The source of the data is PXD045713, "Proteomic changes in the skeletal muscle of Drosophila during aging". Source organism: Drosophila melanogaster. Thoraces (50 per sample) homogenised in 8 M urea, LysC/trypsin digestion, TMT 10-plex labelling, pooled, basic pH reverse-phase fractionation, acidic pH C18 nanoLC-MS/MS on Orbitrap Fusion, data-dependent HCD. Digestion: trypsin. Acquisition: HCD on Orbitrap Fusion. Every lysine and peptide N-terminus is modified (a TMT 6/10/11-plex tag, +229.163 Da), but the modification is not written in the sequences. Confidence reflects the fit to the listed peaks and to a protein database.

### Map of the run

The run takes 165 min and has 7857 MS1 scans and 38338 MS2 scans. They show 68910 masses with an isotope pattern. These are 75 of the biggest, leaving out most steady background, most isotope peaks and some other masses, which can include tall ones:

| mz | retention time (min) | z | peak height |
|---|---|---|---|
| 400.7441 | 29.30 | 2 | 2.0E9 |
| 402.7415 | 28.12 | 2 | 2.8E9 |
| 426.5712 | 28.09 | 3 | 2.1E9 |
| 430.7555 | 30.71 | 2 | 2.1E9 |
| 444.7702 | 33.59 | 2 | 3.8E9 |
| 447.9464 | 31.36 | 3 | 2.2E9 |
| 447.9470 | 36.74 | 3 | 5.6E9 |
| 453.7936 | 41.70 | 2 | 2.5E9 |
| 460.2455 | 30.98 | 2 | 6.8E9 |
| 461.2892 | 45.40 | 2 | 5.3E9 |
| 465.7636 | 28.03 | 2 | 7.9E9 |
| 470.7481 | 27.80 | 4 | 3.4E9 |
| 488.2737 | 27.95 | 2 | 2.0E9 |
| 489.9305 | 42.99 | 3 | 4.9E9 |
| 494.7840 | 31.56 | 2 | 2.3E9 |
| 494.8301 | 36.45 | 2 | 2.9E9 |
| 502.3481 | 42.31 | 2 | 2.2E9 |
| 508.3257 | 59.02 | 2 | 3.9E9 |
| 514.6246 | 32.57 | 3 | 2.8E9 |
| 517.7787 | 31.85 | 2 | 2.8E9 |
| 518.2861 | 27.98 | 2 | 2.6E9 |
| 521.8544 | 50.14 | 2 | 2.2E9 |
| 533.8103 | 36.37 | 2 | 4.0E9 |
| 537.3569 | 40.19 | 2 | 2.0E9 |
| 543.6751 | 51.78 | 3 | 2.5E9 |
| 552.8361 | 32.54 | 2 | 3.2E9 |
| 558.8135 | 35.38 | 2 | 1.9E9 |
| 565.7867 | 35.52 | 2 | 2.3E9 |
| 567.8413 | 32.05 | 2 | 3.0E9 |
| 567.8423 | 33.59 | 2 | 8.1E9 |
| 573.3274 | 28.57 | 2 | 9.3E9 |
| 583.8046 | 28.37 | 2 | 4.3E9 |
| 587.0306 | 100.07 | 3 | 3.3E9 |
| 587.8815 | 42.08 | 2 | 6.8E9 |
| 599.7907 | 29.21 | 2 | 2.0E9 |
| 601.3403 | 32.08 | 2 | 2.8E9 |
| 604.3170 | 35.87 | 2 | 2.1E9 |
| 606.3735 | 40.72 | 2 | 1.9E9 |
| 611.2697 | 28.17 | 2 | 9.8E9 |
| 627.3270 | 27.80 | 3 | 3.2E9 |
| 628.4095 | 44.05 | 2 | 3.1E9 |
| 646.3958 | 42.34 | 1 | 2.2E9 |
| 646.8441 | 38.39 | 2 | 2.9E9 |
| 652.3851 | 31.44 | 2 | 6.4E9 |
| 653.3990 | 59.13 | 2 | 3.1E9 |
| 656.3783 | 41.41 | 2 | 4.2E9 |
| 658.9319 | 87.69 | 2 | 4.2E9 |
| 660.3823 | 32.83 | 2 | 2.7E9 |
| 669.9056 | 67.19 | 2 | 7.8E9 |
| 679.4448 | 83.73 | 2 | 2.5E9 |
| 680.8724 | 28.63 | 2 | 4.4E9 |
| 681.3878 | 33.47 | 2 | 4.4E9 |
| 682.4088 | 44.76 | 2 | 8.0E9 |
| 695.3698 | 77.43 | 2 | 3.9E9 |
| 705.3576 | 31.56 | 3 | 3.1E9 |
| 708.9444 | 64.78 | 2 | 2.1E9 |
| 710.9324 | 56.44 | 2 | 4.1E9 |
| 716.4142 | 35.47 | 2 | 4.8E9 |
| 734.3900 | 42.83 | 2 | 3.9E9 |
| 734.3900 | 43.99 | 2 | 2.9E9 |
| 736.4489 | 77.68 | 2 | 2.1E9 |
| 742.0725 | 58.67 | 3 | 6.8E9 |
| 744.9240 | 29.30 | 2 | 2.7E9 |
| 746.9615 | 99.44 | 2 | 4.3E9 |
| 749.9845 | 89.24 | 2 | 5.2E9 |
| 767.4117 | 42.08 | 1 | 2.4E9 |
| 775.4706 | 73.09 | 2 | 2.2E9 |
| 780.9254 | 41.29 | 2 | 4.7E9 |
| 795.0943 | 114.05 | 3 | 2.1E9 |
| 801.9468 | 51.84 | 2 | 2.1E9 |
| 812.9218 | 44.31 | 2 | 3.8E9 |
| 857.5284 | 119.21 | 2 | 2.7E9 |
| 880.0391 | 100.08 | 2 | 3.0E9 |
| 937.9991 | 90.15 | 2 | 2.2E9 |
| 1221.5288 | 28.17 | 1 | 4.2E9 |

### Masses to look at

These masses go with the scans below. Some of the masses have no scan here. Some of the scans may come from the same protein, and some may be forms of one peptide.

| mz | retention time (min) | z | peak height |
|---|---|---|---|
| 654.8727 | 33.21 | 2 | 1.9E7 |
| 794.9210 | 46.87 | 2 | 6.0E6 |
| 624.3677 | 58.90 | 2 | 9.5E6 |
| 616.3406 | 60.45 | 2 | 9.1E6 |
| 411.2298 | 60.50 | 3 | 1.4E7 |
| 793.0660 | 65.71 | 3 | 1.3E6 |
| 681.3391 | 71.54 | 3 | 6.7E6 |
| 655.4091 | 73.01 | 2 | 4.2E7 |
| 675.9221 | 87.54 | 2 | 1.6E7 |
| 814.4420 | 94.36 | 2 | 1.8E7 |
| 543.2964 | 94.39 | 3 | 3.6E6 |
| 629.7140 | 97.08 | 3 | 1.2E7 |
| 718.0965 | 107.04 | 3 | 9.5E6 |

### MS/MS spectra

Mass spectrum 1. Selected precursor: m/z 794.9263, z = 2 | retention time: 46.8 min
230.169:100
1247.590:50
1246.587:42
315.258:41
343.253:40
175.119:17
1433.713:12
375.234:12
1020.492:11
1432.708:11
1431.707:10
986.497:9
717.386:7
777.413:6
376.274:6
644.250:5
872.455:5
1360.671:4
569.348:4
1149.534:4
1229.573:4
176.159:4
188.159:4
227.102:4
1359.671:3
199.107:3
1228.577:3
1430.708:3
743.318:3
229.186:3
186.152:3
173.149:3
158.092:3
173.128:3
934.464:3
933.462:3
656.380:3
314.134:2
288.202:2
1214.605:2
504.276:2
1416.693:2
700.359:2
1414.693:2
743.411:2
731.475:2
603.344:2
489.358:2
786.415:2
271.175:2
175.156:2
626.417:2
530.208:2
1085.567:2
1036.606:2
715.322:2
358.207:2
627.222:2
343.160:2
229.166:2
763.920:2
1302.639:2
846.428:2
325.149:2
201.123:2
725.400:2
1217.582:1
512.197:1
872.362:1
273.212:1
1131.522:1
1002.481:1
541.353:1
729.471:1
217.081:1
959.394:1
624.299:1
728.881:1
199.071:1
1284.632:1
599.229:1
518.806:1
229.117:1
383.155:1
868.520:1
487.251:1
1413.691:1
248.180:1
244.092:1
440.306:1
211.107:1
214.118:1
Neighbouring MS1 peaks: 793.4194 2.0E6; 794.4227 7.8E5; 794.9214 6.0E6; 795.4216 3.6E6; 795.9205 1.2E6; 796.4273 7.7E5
Labelled peaks: 158.09 y1-NH3+ | 173.13 int(SI-CO) | 175.12 y1+ | 199.07 int(ES-H2O) | 199.11 int(PE-CO) | 201.12 int(SI) | 211.11 int(VE-H2O) | 214.12 int(NV) | 217.08 int(ES) | 227.10 int(PE) | 229.12 int(VE) | 230.17 cleaved tag | 244.09 int(EN) | 271.18 y2-NH3+ | 288.20 y2+ | 314.13 int(PES) | 315.26 a1+ | 325.15 int(ENV-H2O) | 343.16 int(ENV) | 343.25 b1+ | 358.21 y3-NH3+ | 375.23 y3+ | 440.31 b2+ | 487.25 y4-NH3+ | 504.28 y4+ | 530.21 int(PESSE) | 541.35 a3+ | 569.35 b3+ | 603.34 y5+ | 644.25 int(PESSEN) | 656.38 b4+ | 700.36 y6-NH3+ | 717.39 y6+ | 725.40 b5-H2O+ | 743.41 b5+ | 846.43 y7+ | 872.46 b6+ | 933.46 y8+ | 934.46 y8+ iso1 | 986.50 b7+ | 1002.48 y9-H2O+ | 1020.49 y9+ | 1085.57 b8+ | 1131.52 y10-H2O+ | 1149.53 y10+ | 1214.61 b9+ | 1228.58 y11-H2O+ | 1229.57 y11-H2O+ iso1 | 1246.59 y11+ | 1247.59 y11+ iso1
Candidate: LPESSENVESIR, 0.90
Source protein: Protein phosphatase 1 regulatory subunit 12B (Mbs, M9NEB2)

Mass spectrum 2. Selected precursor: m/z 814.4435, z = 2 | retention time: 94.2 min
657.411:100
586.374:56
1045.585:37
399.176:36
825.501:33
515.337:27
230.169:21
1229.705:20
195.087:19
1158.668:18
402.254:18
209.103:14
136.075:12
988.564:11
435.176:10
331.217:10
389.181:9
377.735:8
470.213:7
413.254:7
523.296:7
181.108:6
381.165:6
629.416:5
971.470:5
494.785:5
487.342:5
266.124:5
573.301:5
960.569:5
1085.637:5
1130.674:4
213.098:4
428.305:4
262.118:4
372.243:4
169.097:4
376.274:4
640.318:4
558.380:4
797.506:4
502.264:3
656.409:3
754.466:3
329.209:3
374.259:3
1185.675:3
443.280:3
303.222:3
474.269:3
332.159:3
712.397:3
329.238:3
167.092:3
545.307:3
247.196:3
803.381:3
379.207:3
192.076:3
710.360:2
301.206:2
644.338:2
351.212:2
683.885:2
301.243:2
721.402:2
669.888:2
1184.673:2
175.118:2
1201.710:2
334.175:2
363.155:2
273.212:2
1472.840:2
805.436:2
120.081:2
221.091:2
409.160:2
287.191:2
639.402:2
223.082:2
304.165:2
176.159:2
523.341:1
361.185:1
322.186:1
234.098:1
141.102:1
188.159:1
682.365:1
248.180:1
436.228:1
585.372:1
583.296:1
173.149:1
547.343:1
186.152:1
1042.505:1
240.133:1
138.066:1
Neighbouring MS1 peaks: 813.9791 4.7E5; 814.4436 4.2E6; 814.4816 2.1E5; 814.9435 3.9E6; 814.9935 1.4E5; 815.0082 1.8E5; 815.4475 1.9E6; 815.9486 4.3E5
Labelled peaks: 136.08 Y immonium | 141.10 int(AP-CO) | 167.09 int(HG-CO) | 169.10 int(AP) | 181.11 int(AH-CO) | 195.09 int(HG) | 209.10 int(AH) | 221.09 int(YG) | 230.17 cleaved tag | 240.13 int(AAP) | 262.12 y2+ | 266.12 int(AHG) | 303.22 a1+ | 322.19 int(LAH) | 331.22 b1+ | 332.16 int(PAY) | 334.18 int(YGL) | 374.26 a2+ | 379.21 int(GLAH) | 381.17 y3-H2O+ | 389.18 int(PAYG) | 399.18 y3+ | 402.25 b2+ | 470.21 y4+ | 487.34 a3+ | 502.26 int(PAYGL) | 515.34 b3+ | 558.38 a4+ | 573.30 int(PAYGLA) | 583.30 y5+ | 586.37 b4+ | 629.42 a5+ | 639.40 b5-H2O+ | 640.32 y6+ | 657.41 b5+ | 683.89 b12++ | 712.40 b13++ | 754.47 b6+ | 797.51 a7+ | 803.38 y7+ | 805.44 parent-H2O++ | 825.50 b7+ | 960.57 a8+ | 971.47 y9+ | 988.56 b8+ | 1042.51 y10+ | 1045.59 b9+ | 1130.67 a10+ | 1158.67 b10+ | 1201.71 a11+ | 1229.71 b11+
Candidate: TALAAPAYGLAHGW, 0.99
Source protein: GEO08383p1 (Dmel\CG13065, Q9VV13)

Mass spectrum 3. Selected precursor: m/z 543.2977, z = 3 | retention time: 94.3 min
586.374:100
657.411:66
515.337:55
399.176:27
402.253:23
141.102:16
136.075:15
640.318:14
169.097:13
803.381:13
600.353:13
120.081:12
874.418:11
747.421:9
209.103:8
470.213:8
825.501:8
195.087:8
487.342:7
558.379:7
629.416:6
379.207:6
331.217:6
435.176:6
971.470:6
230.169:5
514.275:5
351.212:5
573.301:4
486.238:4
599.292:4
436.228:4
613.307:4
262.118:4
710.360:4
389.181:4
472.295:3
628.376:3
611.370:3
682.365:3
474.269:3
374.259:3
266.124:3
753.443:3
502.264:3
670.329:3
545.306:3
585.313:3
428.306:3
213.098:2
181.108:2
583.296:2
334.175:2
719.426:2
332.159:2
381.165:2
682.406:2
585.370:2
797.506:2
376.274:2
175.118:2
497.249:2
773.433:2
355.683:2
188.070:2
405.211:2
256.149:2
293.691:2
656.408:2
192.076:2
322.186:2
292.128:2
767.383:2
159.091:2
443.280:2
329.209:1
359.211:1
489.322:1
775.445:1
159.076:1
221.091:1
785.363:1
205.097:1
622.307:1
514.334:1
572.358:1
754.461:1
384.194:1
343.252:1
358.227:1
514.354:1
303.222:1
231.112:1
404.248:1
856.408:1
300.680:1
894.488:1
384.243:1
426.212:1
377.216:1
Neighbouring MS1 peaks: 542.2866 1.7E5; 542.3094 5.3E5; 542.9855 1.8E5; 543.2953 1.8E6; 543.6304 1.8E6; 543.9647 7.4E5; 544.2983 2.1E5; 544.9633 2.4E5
Same neutral mass as scan 2, at another charge and at about the same time. The peaks in common include scan 2's b7+, y2+, y3+, y4+, y5+, y6+, y7+ and y9+.
Labelled peaks: 136.08 Y immonium | 141.10 int(AP-CO) | 159.09 W immonium | 169.10 int(AP) | 181.11 int(AH-CO) | 195.09 int(HG) | 205.10 y1+ | 209.10 int(AH) | 221.09 int(YG) | 230.17 cleaved tag | 262.12 y2+ | 266.12 int(AHG) | 292.13 int(AYG) | 303.22 a1+ | 322.19 int(LAH) | 331.22 b1+ | 332.16 int(PAY) | 334.18 int(YGL) | 374.26 a2+ | 379.21 int(GLAH) | 381.17 y3-H2O+ | 384.24 b2-H2O+ | 389.18 int(PAYG) | 399.18 y3+ | 402.25 b2+ | 405.21 int(AYGL) | 470.21 y4+ | 486.24 y9++ | 487.34 a3+ | 502.26 int(PAYGL) | 515.34 b3+ | 558.38 a4+ | 573.30 int(PAYGLA) | 583.30 y5+ | 586.37 b4+ | 629.42 a5+ | 640.32 y6+ | 657.41 b5+ | 754.46 b6+ | 797.51 a7+ | 803.38 y7+ | 825.50 b7+ | 874.42 y8+ | 971.47 y9+
Candidate: TALAAPAYGLAHGW, 0.99
Source protein: GEO08383p1 (Dmel\CG13065, Q9VV13)

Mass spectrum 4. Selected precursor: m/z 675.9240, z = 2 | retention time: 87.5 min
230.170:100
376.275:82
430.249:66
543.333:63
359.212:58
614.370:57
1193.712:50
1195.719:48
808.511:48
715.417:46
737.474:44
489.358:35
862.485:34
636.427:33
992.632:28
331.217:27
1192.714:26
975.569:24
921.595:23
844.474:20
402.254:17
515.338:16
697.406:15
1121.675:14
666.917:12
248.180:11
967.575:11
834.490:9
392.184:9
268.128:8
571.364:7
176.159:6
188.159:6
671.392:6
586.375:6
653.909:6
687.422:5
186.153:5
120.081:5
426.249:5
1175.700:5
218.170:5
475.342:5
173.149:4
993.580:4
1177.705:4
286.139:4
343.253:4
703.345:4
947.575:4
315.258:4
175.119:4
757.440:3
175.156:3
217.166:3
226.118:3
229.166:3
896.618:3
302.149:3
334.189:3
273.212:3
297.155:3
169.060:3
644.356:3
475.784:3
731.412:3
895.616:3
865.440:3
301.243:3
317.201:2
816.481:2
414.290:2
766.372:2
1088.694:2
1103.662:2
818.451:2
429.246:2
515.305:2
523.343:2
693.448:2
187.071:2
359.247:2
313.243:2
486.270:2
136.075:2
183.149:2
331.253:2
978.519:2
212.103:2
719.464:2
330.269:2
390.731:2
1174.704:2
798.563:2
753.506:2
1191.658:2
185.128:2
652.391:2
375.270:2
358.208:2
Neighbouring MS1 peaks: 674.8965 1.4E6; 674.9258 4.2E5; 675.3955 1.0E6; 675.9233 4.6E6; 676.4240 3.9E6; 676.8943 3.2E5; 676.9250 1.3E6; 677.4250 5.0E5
Labelled peaks: 120.08 F immonium | 185.13 int(AL) | 230.17 cleaved tag | 331.22 a1+ | 359.21 b1+ | 359.25 y1-NH3+ | 376.28 y1+ | 402.25 a2+ | 430.25 b2+ | 489.36 y2+ | 515.34 a3+ | 543.33 b3+ | 586.38 a4+ | 614.37 b4+ | 636.43 y3+ | 666.92 parent-H2O++ | 687.42 a5+ | 697.41 b5-H2O+ | 715.42 b5+ | 719.46 y4-H2O+ | 737.47 y4+ | 808.51 y5+ | 834.49 a6+ | 844.47 b6-H2O+ | 862.49 b6+ | 921.60 y6+ | 947.58 a7+ | 975.57 b7+ | 992.63 y7+
Candidate: EALATFIK, 0.99
Source protein: Protein MBD-R2 (MBD-R2, Q9VGA4)

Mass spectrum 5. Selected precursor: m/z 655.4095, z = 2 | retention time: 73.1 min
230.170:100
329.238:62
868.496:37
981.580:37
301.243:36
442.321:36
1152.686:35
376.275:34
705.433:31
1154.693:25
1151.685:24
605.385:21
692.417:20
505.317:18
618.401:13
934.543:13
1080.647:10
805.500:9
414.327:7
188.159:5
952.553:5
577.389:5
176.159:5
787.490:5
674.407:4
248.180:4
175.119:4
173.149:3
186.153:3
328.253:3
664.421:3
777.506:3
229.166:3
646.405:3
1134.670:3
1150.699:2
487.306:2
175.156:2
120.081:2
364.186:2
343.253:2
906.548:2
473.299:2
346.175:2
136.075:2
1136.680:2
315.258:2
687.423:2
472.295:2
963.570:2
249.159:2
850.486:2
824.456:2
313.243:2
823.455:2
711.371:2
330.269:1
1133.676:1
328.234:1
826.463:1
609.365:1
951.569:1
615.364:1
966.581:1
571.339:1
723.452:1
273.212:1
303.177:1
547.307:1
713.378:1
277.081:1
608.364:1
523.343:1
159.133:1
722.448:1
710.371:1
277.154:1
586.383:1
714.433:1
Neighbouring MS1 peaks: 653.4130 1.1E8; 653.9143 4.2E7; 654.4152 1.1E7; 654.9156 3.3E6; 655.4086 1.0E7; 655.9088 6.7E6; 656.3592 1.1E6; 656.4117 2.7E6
Labelled peaks: 136.08 Y immonium | 230.17 cleaved tag | 249.16 int(IY-CO) | 277.15 int(IY) | 301.24 a1+ | 329.24 b1+ | 346.18 int(IYS-H2O) | 364.19 int(IYS) | 376.28 y1+ | 414.33 a2+ | 442.32 b2+ | 487.31 y2-H2O+ | 505.32 y2+ | 577.39 a3+ | 605.39 b3+ | 618.40 y3+ | 646.41 parent-H2O++ | 664.42 a4+ | 674.41 b4-H2O+ | 687.42 y4-H2O+ | 692.42 b4+ | 705.43 y4+ | 777.51 a5+ | 787.49 b5-H2O+ | 805.50 b5+ | 850.49 y5-H2O+ | 868.50 y5+ | 906.55 a6+ | 934.54 b6+ | 963.57 y6-H2O+ | 981.58 y6+
Candidate: VIYSLEK, 0.99
Source protein: P24-related-1, isoform A (p24-1, Q9VYT6)

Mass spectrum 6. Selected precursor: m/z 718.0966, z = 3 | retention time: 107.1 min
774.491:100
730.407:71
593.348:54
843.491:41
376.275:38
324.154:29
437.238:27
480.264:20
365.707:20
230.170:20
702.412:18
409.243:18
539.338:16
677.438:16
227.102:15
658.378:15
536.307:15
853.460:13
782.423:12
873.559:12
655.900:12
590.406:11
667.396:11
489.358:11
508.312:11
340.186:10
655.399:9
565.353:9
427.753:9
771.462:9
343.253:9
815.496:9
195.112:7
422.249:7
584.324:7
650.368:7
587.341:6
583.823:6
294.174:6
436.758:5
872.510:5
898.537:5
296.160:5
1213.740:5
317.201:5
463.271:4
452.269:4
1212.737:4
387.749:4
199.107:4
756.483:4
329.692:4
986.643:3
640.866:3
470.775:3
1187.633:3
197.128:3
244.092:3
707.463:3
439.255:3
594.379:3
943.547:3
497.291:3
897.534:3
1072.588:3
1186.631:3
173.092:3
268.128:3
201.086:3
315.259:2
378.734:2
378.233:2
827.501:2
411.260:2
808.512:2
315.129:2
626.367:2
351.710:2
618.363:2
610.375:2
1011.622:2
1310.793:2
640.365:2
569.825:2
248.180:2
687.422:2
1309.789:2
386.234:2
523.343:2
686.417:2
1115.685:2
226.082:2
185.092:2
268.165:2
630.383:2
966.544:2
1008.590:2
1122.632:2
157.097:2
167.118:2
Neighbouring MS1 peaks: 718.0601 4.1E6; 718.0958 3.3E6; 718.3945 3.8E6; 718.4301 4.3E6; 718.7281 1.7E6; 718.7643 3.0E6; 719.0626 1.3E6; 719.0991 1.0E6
Labelled peaks: 157.10 int(PS-CO) | 167.12 int(PP-CO) | 185.09 int(PS) | 195.11 int(PP) | 197.13 int(VP) | 199.11 int(PE-CO) | 227.10 int(PE) | 230.17 cleaved tag | 317.20 b1+ | 324.15 int(PPE) | 340.19 int(PEI) | 365.71 b4++ | 376.28 y1+ | 387.75 y5++ | 422.25 b5++ | 437.24 int(LPPE) | 439.26 int(PEIV) | 452.27 a2+ | 470.78 b6++ | 480.26 b2+ | 489.36 y2+ | 536.31 int(PPEIV) | 565.35 a3+ | 583.82 b8++ | 584.32 b8++ iso1 | 590.41 y3+ | 593.35 b3+ | 640.37 b9++ | 655.40 y10++ | 655.90 y10++ iso1 | 677.44 y4+ | 702.41 a4+ | 730.41 b4+ | 756.48 y5-H2O+ | 771.46 y12-H2O++ | 774.49 y5+ | 815.50 a5+ | 843.49 b5+ | 873.56 y6+ | 986.64 y7+ | 1115.69 y8+ | 1212.74 y9+ | 1213.74 y9+ iso1 | 1309.79 y10+ | 1310.79 y10+ iso1
Candidate: SYLHLPPEIVPSTLK, 0.99
Source protein: Small ribosomal subunit protein eS10B (RpS10b, Q9VWG3)
Another precursor seems to contribute: LPM(+15.99)ALTAENLADQYK (3+, m/z 718.06): 539.34 y2+ | 587.34 b3+ | 658.38 b4+ | 667.40 y3+ | 782.42 y4+ | 853.46 y5+ | 872.51 b6+ | 943.55 b7+ | 966.54 y6+ | 1072.59 b8+ | 1186.63 b9+

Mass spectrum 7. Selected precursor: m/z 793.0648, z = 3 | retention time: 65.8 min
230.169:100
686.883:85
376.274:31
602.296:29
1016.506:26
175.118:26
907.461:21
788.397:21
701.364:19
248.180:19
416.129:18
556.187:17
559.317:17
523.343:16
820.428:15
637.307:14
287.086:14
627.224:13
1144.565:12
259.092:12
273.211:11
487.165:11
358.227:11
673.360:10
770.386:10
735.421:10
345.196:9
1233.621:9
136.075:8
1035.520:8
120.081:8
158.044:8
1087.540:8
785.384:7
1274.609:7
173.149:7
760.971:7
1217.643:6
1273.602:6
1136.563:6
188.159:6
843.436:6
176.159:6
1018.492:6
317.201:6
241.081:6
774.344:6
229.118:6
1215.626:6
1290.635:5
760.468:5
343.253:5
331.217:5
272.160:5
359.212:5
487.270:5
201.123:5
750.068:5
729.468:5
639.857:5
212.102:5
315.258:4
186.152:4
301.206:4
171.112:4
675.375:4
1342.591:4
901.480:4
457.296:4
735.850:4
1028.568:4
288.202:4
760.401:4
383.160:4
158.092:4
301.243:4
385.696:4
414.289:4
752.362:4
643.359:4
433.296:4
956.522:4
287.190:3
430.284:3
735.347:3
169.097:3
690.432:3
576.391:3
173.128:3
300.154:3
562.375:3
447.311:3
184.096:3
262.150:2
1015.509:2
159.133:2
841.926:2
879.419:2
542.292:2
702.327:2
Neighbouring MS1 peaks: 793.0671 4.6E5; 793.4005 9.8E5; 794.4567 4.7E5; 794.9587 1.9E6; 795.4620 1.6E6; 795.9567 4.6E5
Labelled peaks: 120.08 F immonium | 158.09 y1-NH3+ | 175.12 y1+ | 230.17 cleaved tag | 262.15 y2+ | 300.15 int(LDA) | 358.23 b1+ | 487.27 b2+ | 542.29 y5-NH3+ | 559.32 y5+ | 602.30 b3+ | 637.31 y12-NH3++ | 673.36 y6+ | 701.36 b4+ | 760.40 a5+ | 770.39 b5-H2O+ | 788.40 b5+ | 820.43 y7+ | 901.48 b6+ | 907.46 y8+ | 1016.51 b7+ | 1018.49 y9-NH3+ | 1035.52 y9+ | 1087.54 b8+ | 1136.56 y10+ | 1144.57 b9+ | 1233.62 y11+ | 1273.60 y12-NH3+ | 1274.61 y12-NH3+ iso1 | 1290.64 y12+
Candidate: QEDVSLDAGPTQSFNPSLSR, 0.99
Source protein: Protein MBD-R2 (MBD-R2, Q9VGA4)

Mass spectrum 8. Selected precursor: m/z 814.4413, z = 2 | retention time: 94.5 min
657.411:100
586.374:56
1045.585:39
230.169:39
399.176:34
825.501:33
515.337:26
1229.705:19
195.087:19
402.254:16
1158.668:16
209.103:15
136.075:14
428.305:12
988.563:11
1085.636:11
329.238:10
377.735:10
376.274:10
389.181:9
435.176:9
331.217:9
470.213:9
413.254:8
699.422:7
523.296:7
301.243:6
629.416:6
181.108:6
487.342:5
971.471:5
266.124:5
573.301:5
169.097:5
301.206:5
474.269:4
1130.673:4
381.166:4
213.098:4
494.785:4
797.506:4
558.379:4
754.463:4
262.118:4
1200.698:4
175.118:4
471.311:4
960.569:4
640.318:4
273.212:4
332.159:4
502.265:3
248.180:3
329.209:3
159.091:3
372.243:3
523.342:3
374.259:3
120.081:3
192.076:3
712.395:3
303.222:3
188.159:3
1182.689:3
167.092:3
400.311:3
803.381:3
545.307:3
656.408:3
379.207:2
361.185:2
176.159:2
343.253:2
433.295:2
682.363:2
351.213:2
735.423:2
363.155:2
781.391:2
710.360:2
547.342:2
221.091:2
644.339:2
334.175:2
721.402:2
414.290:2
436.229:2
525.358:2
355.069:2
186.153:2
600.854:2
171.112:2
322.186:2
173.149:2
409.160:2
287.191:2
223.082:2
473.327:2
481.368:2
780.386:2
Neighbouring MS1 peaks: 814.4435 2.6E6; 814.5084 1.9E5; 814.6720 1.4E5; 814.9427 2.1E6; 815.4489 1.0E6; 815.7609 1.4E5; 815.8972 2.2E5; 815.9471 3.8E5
The same neutral mass as scan 3, in a different charge state and at about the same time. The peaks in common include scan 3's b6+, b7+, y2+, y3+, y4+, y6+, y7+ and y9+.
Labelled peaks: 136.08 Y immonium | 159.09 W immonium | 167.09 int(HG-CO) | 169.10 int(AP) | 171.11 int(GL) | 181.11 int(AH-CO) | 195.09 int(HG) | 209.10 int(AH) | 221.09 int(YG) | 230.17 cleaved tag | 262.12 y2+ | 266.12 int(AHG) | 303.22 a1+ | 322.19 int(LAH) | 331.22 b1+ | 332.16 int(PAY) | 334.18 int(YGL) | 374.26 a2+ | 379.21 int(GLAH) | 381.17 y3-H2O+ | 389.18 int(PAYG) | 399.18 y3+ | 402.25 b2+ | 470.21 y4+ | 487.34 a3+ | 502.27 int(PAYGL) | 515.34 b3+ | 558.38 a4+ | 573.30 int(PAYGLA) | 586.37 b4+ | 629.42 a5+ | 640.32 y6+ | 657.41 b5+ | 712.40 b13++ | 754.46 b6+ | 797.51 a7+ | 803.38 y7+ | 825.50 b7+ | 960.57 a8+ | 971.47 y9+ | 988.56 b8+ | 1045.59 b9+ | 1130.67 a10+ | 1158.67 b10+ | 1229.71 b11+
Candidate: TALAAPAYGLAHGW, 0.99
Source protein: GEO08383p1 (Dmel\CG13065, Q9VV13)

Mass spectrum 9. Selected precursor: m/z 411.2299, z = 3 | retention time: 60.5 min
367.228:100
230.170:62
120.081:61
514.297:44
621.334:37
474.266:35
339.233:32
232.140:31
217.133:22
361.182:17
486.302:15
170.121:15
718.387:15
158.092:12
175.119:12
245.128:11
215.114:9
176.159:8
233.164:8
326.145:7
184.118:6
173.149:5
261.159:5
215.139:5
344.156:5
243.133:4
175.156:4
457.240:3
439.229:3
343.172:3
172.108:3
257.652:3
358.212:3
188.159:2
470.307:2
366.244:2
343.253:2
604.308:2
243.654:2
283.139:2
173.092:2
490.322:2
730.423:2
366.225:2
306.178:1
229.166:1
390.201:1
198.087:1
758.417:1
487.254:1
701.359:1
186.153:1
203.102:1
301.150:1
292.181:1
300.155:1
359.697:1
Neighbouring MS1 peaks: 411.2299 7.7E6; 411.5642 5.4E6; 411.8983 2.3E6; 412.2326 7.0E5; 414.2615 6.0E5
Labelled peaks: 120.08 F immonium | 158.09 y1-NH3+ | 175.12 y1+ | 184.12 b1++ | 215.11 y2-NH3+ | 215.14 int(LE-CO) | 217.13 int(FP-CO) | 230.17 cleaved tag | 232.14 y2+ | 233.16 int(FL-CO) | 243.13 int(LE) | 245.13 int(FP) | 257.65 b2++ | 261.16 int(FL) | 300.16 int(LEG) | 306.18 b3++ | 339.23 a1+ | 343.17 y3-H2O+ | 344.16 y3-NH3+ | 358.21 int(PFL) | 359.70 y6++ | 361.18 y3+ | 367.23 b1+ | 390.20 int(FLE) | 457.24 y4-NH3+ | 474.27 y4+ | 486.30 a2+ | 487.25 int(PFLE) | 514.30 b2+ | 604.31 y5-NH3+ | 621.33 y5+ | 701.36 y6-NH3+ | 718.39 y6+ | 730.42 a4+ | 758.42 b4+
Candidate: HFPFLEGR, 0.99
Source protein: Protein ROP (Rop, Q07327)

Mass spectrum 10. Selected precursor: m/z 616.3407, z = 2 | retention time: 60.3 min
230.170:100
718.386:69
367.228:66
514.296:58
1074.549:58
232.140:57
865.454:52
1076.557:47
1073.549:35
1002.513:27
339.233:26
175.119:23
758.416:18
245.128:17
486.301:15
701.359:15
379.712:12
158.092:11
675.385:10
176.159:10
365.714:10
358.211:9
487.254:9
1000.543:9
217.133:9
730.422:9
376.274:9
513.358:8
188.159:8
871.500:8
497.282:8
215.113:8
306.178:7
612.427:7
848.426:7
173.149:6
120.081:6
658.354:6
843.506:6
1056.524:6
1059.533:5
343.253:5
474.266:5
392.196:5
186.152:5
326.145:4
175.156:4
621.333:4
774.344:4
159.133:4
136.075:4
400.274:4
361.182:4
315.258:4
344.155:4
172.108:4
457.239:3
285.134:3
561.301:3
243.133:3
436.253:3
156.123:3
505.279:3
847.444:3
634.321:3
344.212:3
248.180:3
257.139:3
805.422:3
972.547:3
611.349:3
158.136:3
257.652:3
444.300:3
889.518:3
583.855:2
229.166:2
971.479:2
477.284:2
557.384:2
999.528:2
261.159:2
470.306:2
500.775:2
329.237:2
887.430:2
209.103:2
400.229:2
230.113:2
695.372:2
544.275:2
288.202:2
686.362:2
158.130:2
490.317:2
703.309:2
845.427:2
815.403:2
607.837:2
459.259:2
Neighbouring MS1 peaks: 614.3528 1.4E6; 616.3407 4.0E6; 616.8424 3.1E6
Same neutral mass as scan 9, at another charge and at about the same time. Shared peaks include that scan's b2+, b4+, y1+, y2+, y3+, y4+, y5+ and y6+.
Labelled peaks: 120.08 F immonium | 158.09 y1-NH3+ | 175.12 y1+ | 215.11 y2-NH3+ | 217.13 int(FP-CO) | 230.17 cleaved tag | 232.14 y2+ | 243.13 int(LE) | 245.13 int(FP) | 261.16 int(FL) | 339.23 a1+ | 344.16 y3-NH3+ | 358.21 int(PFL) | 361.18 y3+ | 367.23 b1+ | 379.71 b4++ | 392.20 int(FPF) | 436.25 b5++ | 457.24 y4-NH3+ | 474.27 y4+ | 486.30 a2+ | 487.25 int(PFLE) | 500.78 b6++ | 505.28 int(FPFL) | 514.30 b2+ | 544.28 int(PFLEG) | 611.35 b3+ | 621.33 y5+ | 701.36 y6-NH3+ | 718.39 y6+ | 730.42 a4+ | 758.42 b4+ | 843.51 a5+ | 847.44 y7-H2O+ | 848.43 y7-NH3+ | 865.45 y7+ | 871.50 b5+ | 972.55 a6+ | 1000.54 b6+
Candidate: HFPFLEGR, 0.99
Source protein: Protein ROP (Rop, Q07327)

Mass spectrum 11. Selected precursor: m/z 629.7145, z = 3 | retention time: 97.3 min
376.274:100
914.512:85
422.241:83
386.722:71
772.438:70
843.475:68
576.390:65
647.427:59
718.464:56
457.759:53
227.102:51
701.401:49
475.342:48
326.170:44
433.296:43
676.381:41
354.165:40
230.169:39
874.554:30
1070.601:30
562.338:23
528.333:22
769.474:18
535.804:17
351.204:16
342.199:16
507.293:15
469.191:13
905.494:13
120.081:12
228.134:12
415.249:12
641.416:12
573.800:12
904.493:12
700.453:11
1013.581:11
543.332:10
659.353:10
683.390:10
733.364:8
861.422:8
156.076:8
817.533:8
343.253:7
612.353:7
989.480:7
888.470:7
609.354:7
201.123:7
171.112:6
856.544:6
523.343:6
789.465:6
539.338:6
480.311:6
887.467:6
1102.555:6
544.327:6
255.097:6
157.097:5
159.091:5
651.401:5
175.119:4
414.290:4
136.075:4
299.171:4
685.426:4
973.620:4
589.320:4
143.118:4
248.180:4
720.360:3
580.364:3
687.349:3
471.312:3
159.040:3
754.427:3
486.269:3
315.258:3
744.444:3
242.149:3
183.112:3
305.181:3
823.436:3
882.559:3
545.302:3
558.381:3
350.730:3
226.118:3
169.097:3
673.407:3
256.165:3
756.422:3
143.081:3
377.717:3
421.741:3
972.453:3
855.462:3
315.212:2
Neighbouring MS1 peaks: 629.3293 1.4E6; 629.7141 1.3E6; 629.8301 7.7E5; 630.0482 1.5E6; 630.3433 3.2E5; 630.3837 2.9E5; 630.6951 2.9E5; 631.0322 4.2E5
Labelled peaks: 143.08 int(AA) | 143.12 int(AV-CO) | 157.10 int(VG) | 171.11 int(AV) | 183.11 int(TV-H2O) | 201.12 int(TV) | 228.13 int(AVG) | 230.17 cleaved tag | 242.15 int(AAV) | 256.17 int(VGV) | 299.17 int(AAVG) | 315.21 y4-H2O++ | 315.26 a1+ | 343.25 b1+ | 350.73 y5-H2O++ | 376.27 y1+ | 414.29 b2+ | 475.34 y2+ | 543.33 b3+ | 558.38 y3-H2O+ | 576.39 y3+ | 612.35 b4-H2O+ | 647.43 y4+ | 673.41 a5+ | 683.39 b5-H2O+ | 700.45 y5-H2O+ | 701.40 b5+ | 718.46 y5+ | 744.44 a6+ | 754.43 b6-H2O+ | 772.44 b6+ | 817.53 y6+ | 843.48 b7+ | 856.54 y7-H2O+ | 874.55 y7+ | 914.51 b8+ | 973.62 y8+ | 1013.58 b9+ | 1070.60 b10+
Candidate: LAESAAAAVGVAATVK, 0.99
Source protein: Proton channel OtopLc (OtopLc, B7Z0W9)
Another precursor seems to contribute: EVMMVTSGAVAFGK (3+, m/z 629.02): 433.30 y2+ | 580.36 y3+ | 589.32 b3+ | 651.40 y4+ | 720.36 b4+

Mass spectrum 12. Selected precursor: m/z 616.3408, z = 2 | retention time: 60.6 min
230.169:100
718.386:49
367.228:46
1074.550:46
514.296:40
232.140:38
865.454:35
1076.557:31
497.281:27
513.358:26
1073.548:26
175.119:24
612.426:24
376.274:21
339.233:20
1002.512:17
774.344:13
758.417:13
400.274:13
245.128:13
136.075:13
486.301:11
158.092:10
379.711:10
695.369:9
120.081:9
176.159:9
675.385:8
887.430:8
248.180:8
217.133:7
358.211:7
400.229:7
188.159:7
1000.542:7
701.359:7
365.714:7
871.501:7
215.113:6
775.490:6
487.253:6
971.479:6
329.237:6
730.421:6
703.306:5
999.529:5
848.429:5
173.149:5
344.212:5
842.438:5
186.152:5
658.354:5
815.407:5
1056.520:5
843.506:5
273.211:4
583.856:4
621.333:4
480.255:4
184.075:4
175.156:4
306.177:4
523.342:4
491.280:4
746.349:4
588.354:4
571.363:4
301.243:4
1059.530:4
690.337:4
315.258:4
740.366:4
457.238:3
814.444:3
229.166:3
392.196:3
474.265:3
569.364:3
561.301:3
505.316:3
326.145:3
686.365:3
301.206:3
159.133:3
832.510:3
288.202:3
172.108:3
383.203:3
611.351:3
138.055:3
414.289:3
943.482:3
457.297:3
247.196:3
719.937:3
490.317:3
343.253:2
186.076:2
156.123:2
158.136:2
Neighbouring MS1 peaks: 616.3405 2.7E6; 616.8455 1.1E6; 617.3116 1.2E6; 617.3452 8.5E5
Same precursor as scan 10 and at about the same time. Recurring here: scan 10's b5+, b6+, y1+, y2+, y4+, y5+, y6+ and y7+.
Labelled peaks: 120.08 F immonium | 158.09 y1-NH3+ | 175.12 y1+ | 215.11 y2-NH3+ | 230.17 cleaved tag | 232.14 y2+ | 339.23 a1+ | 358.21 int(PFL) | 367.23 b1+ | 379.71 b4++ | 392.20 int(FPF) | 457.24 y4-NH3+ | 474.27 y4+ | 486.30 a2+ | 487.25 int(PFLE) | 514.30 b2+ | 611.35 b3+ | 621.33 y5+ | 701.36 y6-NH3+ | 718.39 y6+ | 730.42 a4+ | 758.42 b4+ | 843.51 a5+ | 848.43 y7-NH3+ | 865.45 y7+ | 871.50 b5+ | 1000.54 b6+
Candidate: HFPFLEGR, 0.99
Source protein: Protein ROP (Rop, Q07327)

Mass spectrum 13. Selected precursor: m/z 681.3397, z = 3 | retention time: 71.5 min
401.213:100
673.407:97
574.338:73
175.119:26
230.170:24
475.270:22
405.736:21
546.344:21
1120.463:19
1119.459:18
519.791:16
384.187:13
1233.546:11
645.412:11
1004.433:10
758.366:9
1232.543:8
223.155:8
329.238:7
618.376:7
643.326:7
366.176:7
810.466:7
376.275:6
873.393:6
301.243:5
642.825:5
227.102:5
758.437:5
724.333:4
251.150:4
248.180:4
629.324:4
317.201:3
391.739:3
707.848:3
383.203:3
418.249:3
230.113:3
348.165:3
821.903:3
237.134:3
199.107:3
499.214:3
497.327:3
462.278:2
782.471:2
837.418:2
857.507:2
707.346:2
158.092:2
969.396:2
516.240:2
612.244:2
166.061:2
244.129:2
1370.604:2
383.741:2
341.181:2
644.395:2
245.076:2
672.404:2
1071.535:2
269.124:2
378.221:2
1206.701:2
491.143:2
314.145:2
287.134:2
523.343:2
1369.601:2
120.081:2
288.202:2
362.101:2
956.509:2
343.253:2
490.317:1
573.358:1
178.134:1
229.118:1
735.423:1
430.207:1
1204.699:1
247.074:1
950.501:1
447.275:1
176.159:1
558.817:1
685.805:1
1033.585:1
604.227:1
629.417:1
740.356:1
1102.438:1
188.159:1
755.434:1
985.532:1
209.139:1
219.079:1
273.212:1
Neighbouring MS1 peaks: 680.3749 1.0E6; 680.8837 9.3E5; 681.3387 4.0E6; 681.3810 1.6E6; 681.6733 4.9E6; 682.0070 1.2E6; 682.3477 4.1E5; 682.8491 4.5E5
Labelled peaks: 158.09 y1-NH3+ | 175.12 y1+ | 199.11 int(PE-CO) | 209.14 int(VH-CO) | 219.08 int(DM-CO) | 223.16 int(HI-CO) | 227.10 int(PE) | 229.12 int(ID) | 230.17 cleaved tag | 237.13 int(VH) | 245.08 int(DE) | 247.07 int(DM) | 251.15 int(HI) | 287.13 y2-NH3+ | 317.20 b1+ | 362.10 int(DMD) | 366.18 int(HID) | 383.20 y3-H2O+ | 384.19 y3-NH3+ | 401.21 y3+ | 405.74 b6++ | 418.25 b2+ | 447.28 a3+ | 462.28 b7++ | 475.27 b3+ | 491.14 int(DMDE) | 499.21 y4-NH3+ | 516.24 y4+ | 519.79 b8++ | 546.34 a4+ | 574.34 b4+ | 629.32 y5+ | 642.83 b10++ | 643.33 b10++ iso1 | 645.41 a5+ | 673.41 b5+ | 707.35 b11++ | 707.85 b11++ iso1 | 740.36 y6-H2O+ | 758.37 y6+ | 782.47 a6+ | 810.47 b6+ | 873.39 y7+ | 1004.43 y8+ | 1102.44 y9-NH3+ | 1119.46 y9+ | 1120.46 y9+ iso1 | 1232.54 y10+ | 1233.55 y10+ iso1 | 1369.60 y11+ | 1370.60 y11+ iso1
Candidate: STGVVHIDMDELDPER, 0.99
Source protein: Protein phosphatase 1 regulatory subunit 12B (Mbs, M9NEB2)

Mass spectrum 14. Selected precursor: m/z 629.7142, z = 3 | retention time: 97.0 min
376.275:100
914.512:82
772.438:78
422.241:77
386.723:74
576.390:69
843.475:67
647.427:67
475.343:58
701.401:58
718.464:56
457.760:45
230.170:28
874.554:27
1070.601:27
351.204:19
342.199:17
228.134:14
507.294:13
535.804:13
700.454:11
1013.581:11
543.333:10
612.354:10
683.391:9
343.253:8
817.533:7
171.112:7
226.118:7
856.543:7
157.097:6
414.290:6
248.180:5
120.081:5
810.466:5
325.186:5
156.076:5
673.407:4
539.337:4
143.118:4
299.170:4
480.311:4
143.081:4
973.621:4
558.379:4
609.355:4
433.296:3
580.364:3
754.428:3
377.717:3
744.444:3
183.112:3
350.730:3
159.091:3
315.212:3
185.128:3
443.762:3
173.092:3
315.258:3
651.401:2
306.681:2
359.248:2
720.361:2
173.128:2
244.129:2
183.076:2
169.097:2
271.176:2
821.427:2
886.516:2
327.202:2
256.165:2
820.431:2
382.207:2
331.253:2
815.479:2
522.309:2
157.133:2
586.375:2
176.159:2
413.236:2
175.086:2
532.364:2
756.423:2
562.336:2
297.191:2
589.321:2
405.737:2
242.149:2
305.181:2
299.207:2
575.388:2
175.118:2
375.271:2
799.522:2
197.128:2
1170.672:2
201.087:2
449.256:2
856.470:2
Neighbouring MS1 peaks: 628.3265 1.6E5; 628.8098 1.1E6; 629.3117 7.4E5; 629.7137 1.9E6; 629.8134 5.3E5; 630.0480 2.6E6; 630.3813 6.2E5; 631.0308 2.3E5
Same precursor as scan 11 and at about the same time. Recurring here: that scan's y1+, y2+, y3+, y4+, y5+, y6+, y7+ and y8+.
Labelled peaks: 143.08 int(AA) | 143.12 int(AV-CO) | 157.10 int(VG) | 171.11 int(AV) | 173.09 int(AT) | 183.08 int(AE-H2O) | 201.09 int(AE) | 226.12 int(AAT-H2O) | 228.13 int(AVG) | 230.17 cleaved tag | 242.15 int(AAV) | 244.13 int(AAT) | 256.17 int(VGV) | 299.17 int(AAVG) | 315.21 y4-H2O++ | 315.26 a1+ | 327.20 int(AVGV) | 343.25 b1+ | 350.73 y5-H2O++ | 359.25 y1-NH3+ | 376.28 y1+ | 414.29 b2+ | 475.34 y2+ | 543.33 b3+ | 558.38 y3-H2O+ | 576.39 y3+ | 612.35 b4-H2O+ | 647.43 y4+ | 673.41 a5+ | 683.39 b5-H2O+ | 700.45 y5-H2O+ | 701.40 b5+ | 718.46 y5+ | 744.44 a6+ | 754.43 b6-H2O+ | 772.44 b6+ | 799.52 y6-H2O+ | 815.48 a7+ | 817.53 y6+ | 843.48 b7+ | 856.54 y7-H2O+ | 874.55 y7+ | 886.52 a8+ | 914.51 b8+ | 973.62 y8+ | 1013.58 b9+ | 1070.60 b10+
Candidate: LAESAAAAVGVAATVK, 0.99
Source protein: Proton channel OtopLc (OtopLc, B7Z0W9)
Another precursor seems to contribute: EVMMVTSGAVAFGK (3+, m/z 629.02): 433.30 y2+ | 580.36 y3+ | 589.32 b3+ | 651.40 y4+ | 720.36 b4+

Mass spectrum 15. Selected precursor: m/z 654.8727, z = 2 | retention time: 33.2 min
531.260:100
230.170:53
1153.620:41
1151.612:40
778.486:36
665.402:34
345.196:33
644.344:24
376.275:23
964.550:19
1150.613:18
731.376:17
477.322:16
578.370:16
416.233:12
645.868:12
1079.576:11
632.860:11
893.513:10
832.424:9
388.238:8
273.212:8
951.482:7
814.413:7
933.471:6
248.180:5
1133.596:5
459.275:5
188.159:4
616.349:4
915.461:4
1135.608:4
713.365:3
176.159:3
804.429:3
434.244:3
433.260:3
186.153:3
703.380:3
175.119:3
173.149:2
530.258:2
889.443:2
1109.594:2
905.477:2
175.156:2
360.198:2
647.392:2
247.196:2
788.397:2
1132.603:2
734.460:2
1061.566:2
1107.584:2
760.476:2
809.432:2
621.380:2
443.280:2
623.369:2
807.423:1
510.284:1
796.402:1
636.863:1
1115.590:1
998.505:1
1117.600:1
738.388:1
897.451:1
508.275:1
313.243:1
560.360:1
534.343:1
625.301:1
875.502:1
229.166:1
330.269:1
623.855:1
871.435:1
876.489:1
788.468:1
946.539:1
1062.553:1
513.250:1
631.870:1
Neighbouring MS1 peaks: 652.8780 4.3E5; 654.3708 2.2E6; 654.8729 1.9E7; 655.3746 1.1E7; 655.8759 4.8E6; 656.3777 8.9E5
Labelled peaks: 230.17 cleaved tag | 345.20 b1+ | 376.28 y1+ | 388.24 a2+ | 416.23 b2+ | 477.32 y2+ | 513.25 b3-H2O+ | 531.26 b3+ | 560.36 y3-H2O+ | 578.37 y3+ | 616.35 a4+ | 644.34 b4+ | 645.87 parent-H2O++ | 647.39 y4-H2O+ | 665.40 y4+ | 703.38 a5+ | 713.37 b5-H2O+ | 731.38 b5+ | 760.48 y5-H2O+ | 778.49 y5+ | 804.43 a6+ | 814.41 b6-H2O+ | 832.42 b6+ | 875.50 y6-H2O+ | 876.49 y6-NH3+ | 893.51 y6+ | 905.48 a7+ | 915.46 b7-H2O+ | 933.47 b7+ | 946.54 y7-H2O+ | 964.55 y7+
Candidate: DADISTTK, 0.99
Source protein: Protein MBD-R2 (MBD-R2, Q9VGA4)

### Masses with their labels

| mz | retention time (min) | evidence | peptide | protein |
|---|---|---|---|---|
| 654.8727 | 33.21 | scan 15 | DADISTTK | MBD-R2 |
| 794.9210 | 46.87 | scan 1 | LPESSENVESIR | Mbs |
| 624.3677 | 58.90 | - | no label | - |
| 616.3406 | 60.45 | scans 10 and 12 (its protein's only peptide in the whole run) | HFPFLEGR | Rop (rests on one peptide) |
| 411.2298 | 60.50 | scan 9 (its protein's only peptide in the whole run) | HFPFLEGR | Rop (rests on one peptide) |
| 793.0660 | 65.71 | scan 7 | QEDVSLDAGPTQSFNPSLSR | MBD-R2 |
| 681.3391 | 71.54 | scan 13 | STGVVHIDMDELDPER | Mbs |
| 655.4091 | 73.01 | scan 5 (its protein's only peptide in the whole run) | VIYSLEK | p24-1 (rests on one peptide) |
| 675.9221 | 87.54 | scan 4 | EALATFIK | MBD-R2 |
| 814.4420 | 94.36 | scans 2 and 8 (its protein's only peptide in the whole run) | TALAAPAYGLAHGW | GEO08383p1 (Q9VV13) (rests on one peptide) |
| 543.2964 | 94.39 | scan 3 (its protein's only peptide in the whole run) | TALAAPAYGLAHGW | GEO08383p1 (Q9VV13) (rests on one peptide) |
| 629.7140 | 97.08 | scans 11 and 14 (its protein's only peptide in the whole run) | LAESAAAAVGVAATVK | OtopLc (rests on one peptide) |
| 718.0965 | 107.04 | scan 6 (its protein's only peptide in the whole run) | SYLHLPPEIVPSTLK | RpS10b (rests on one peptide) |

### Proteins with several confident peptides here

- Scans 1 and 13: 2 peptides of Protein phosphatase 1 regulatory subunit 12B (Mbs, M9NEB2). These scans cover residues 794-805 and 1108-1123 of its 1273 residues.
- Scans 4, 7 and 15: 3 peptides of Protein MBD-R2 (MBD-R2, Q9VGA4). These scans cover residues 765-784 and 1126-1141 of its 1169 residues.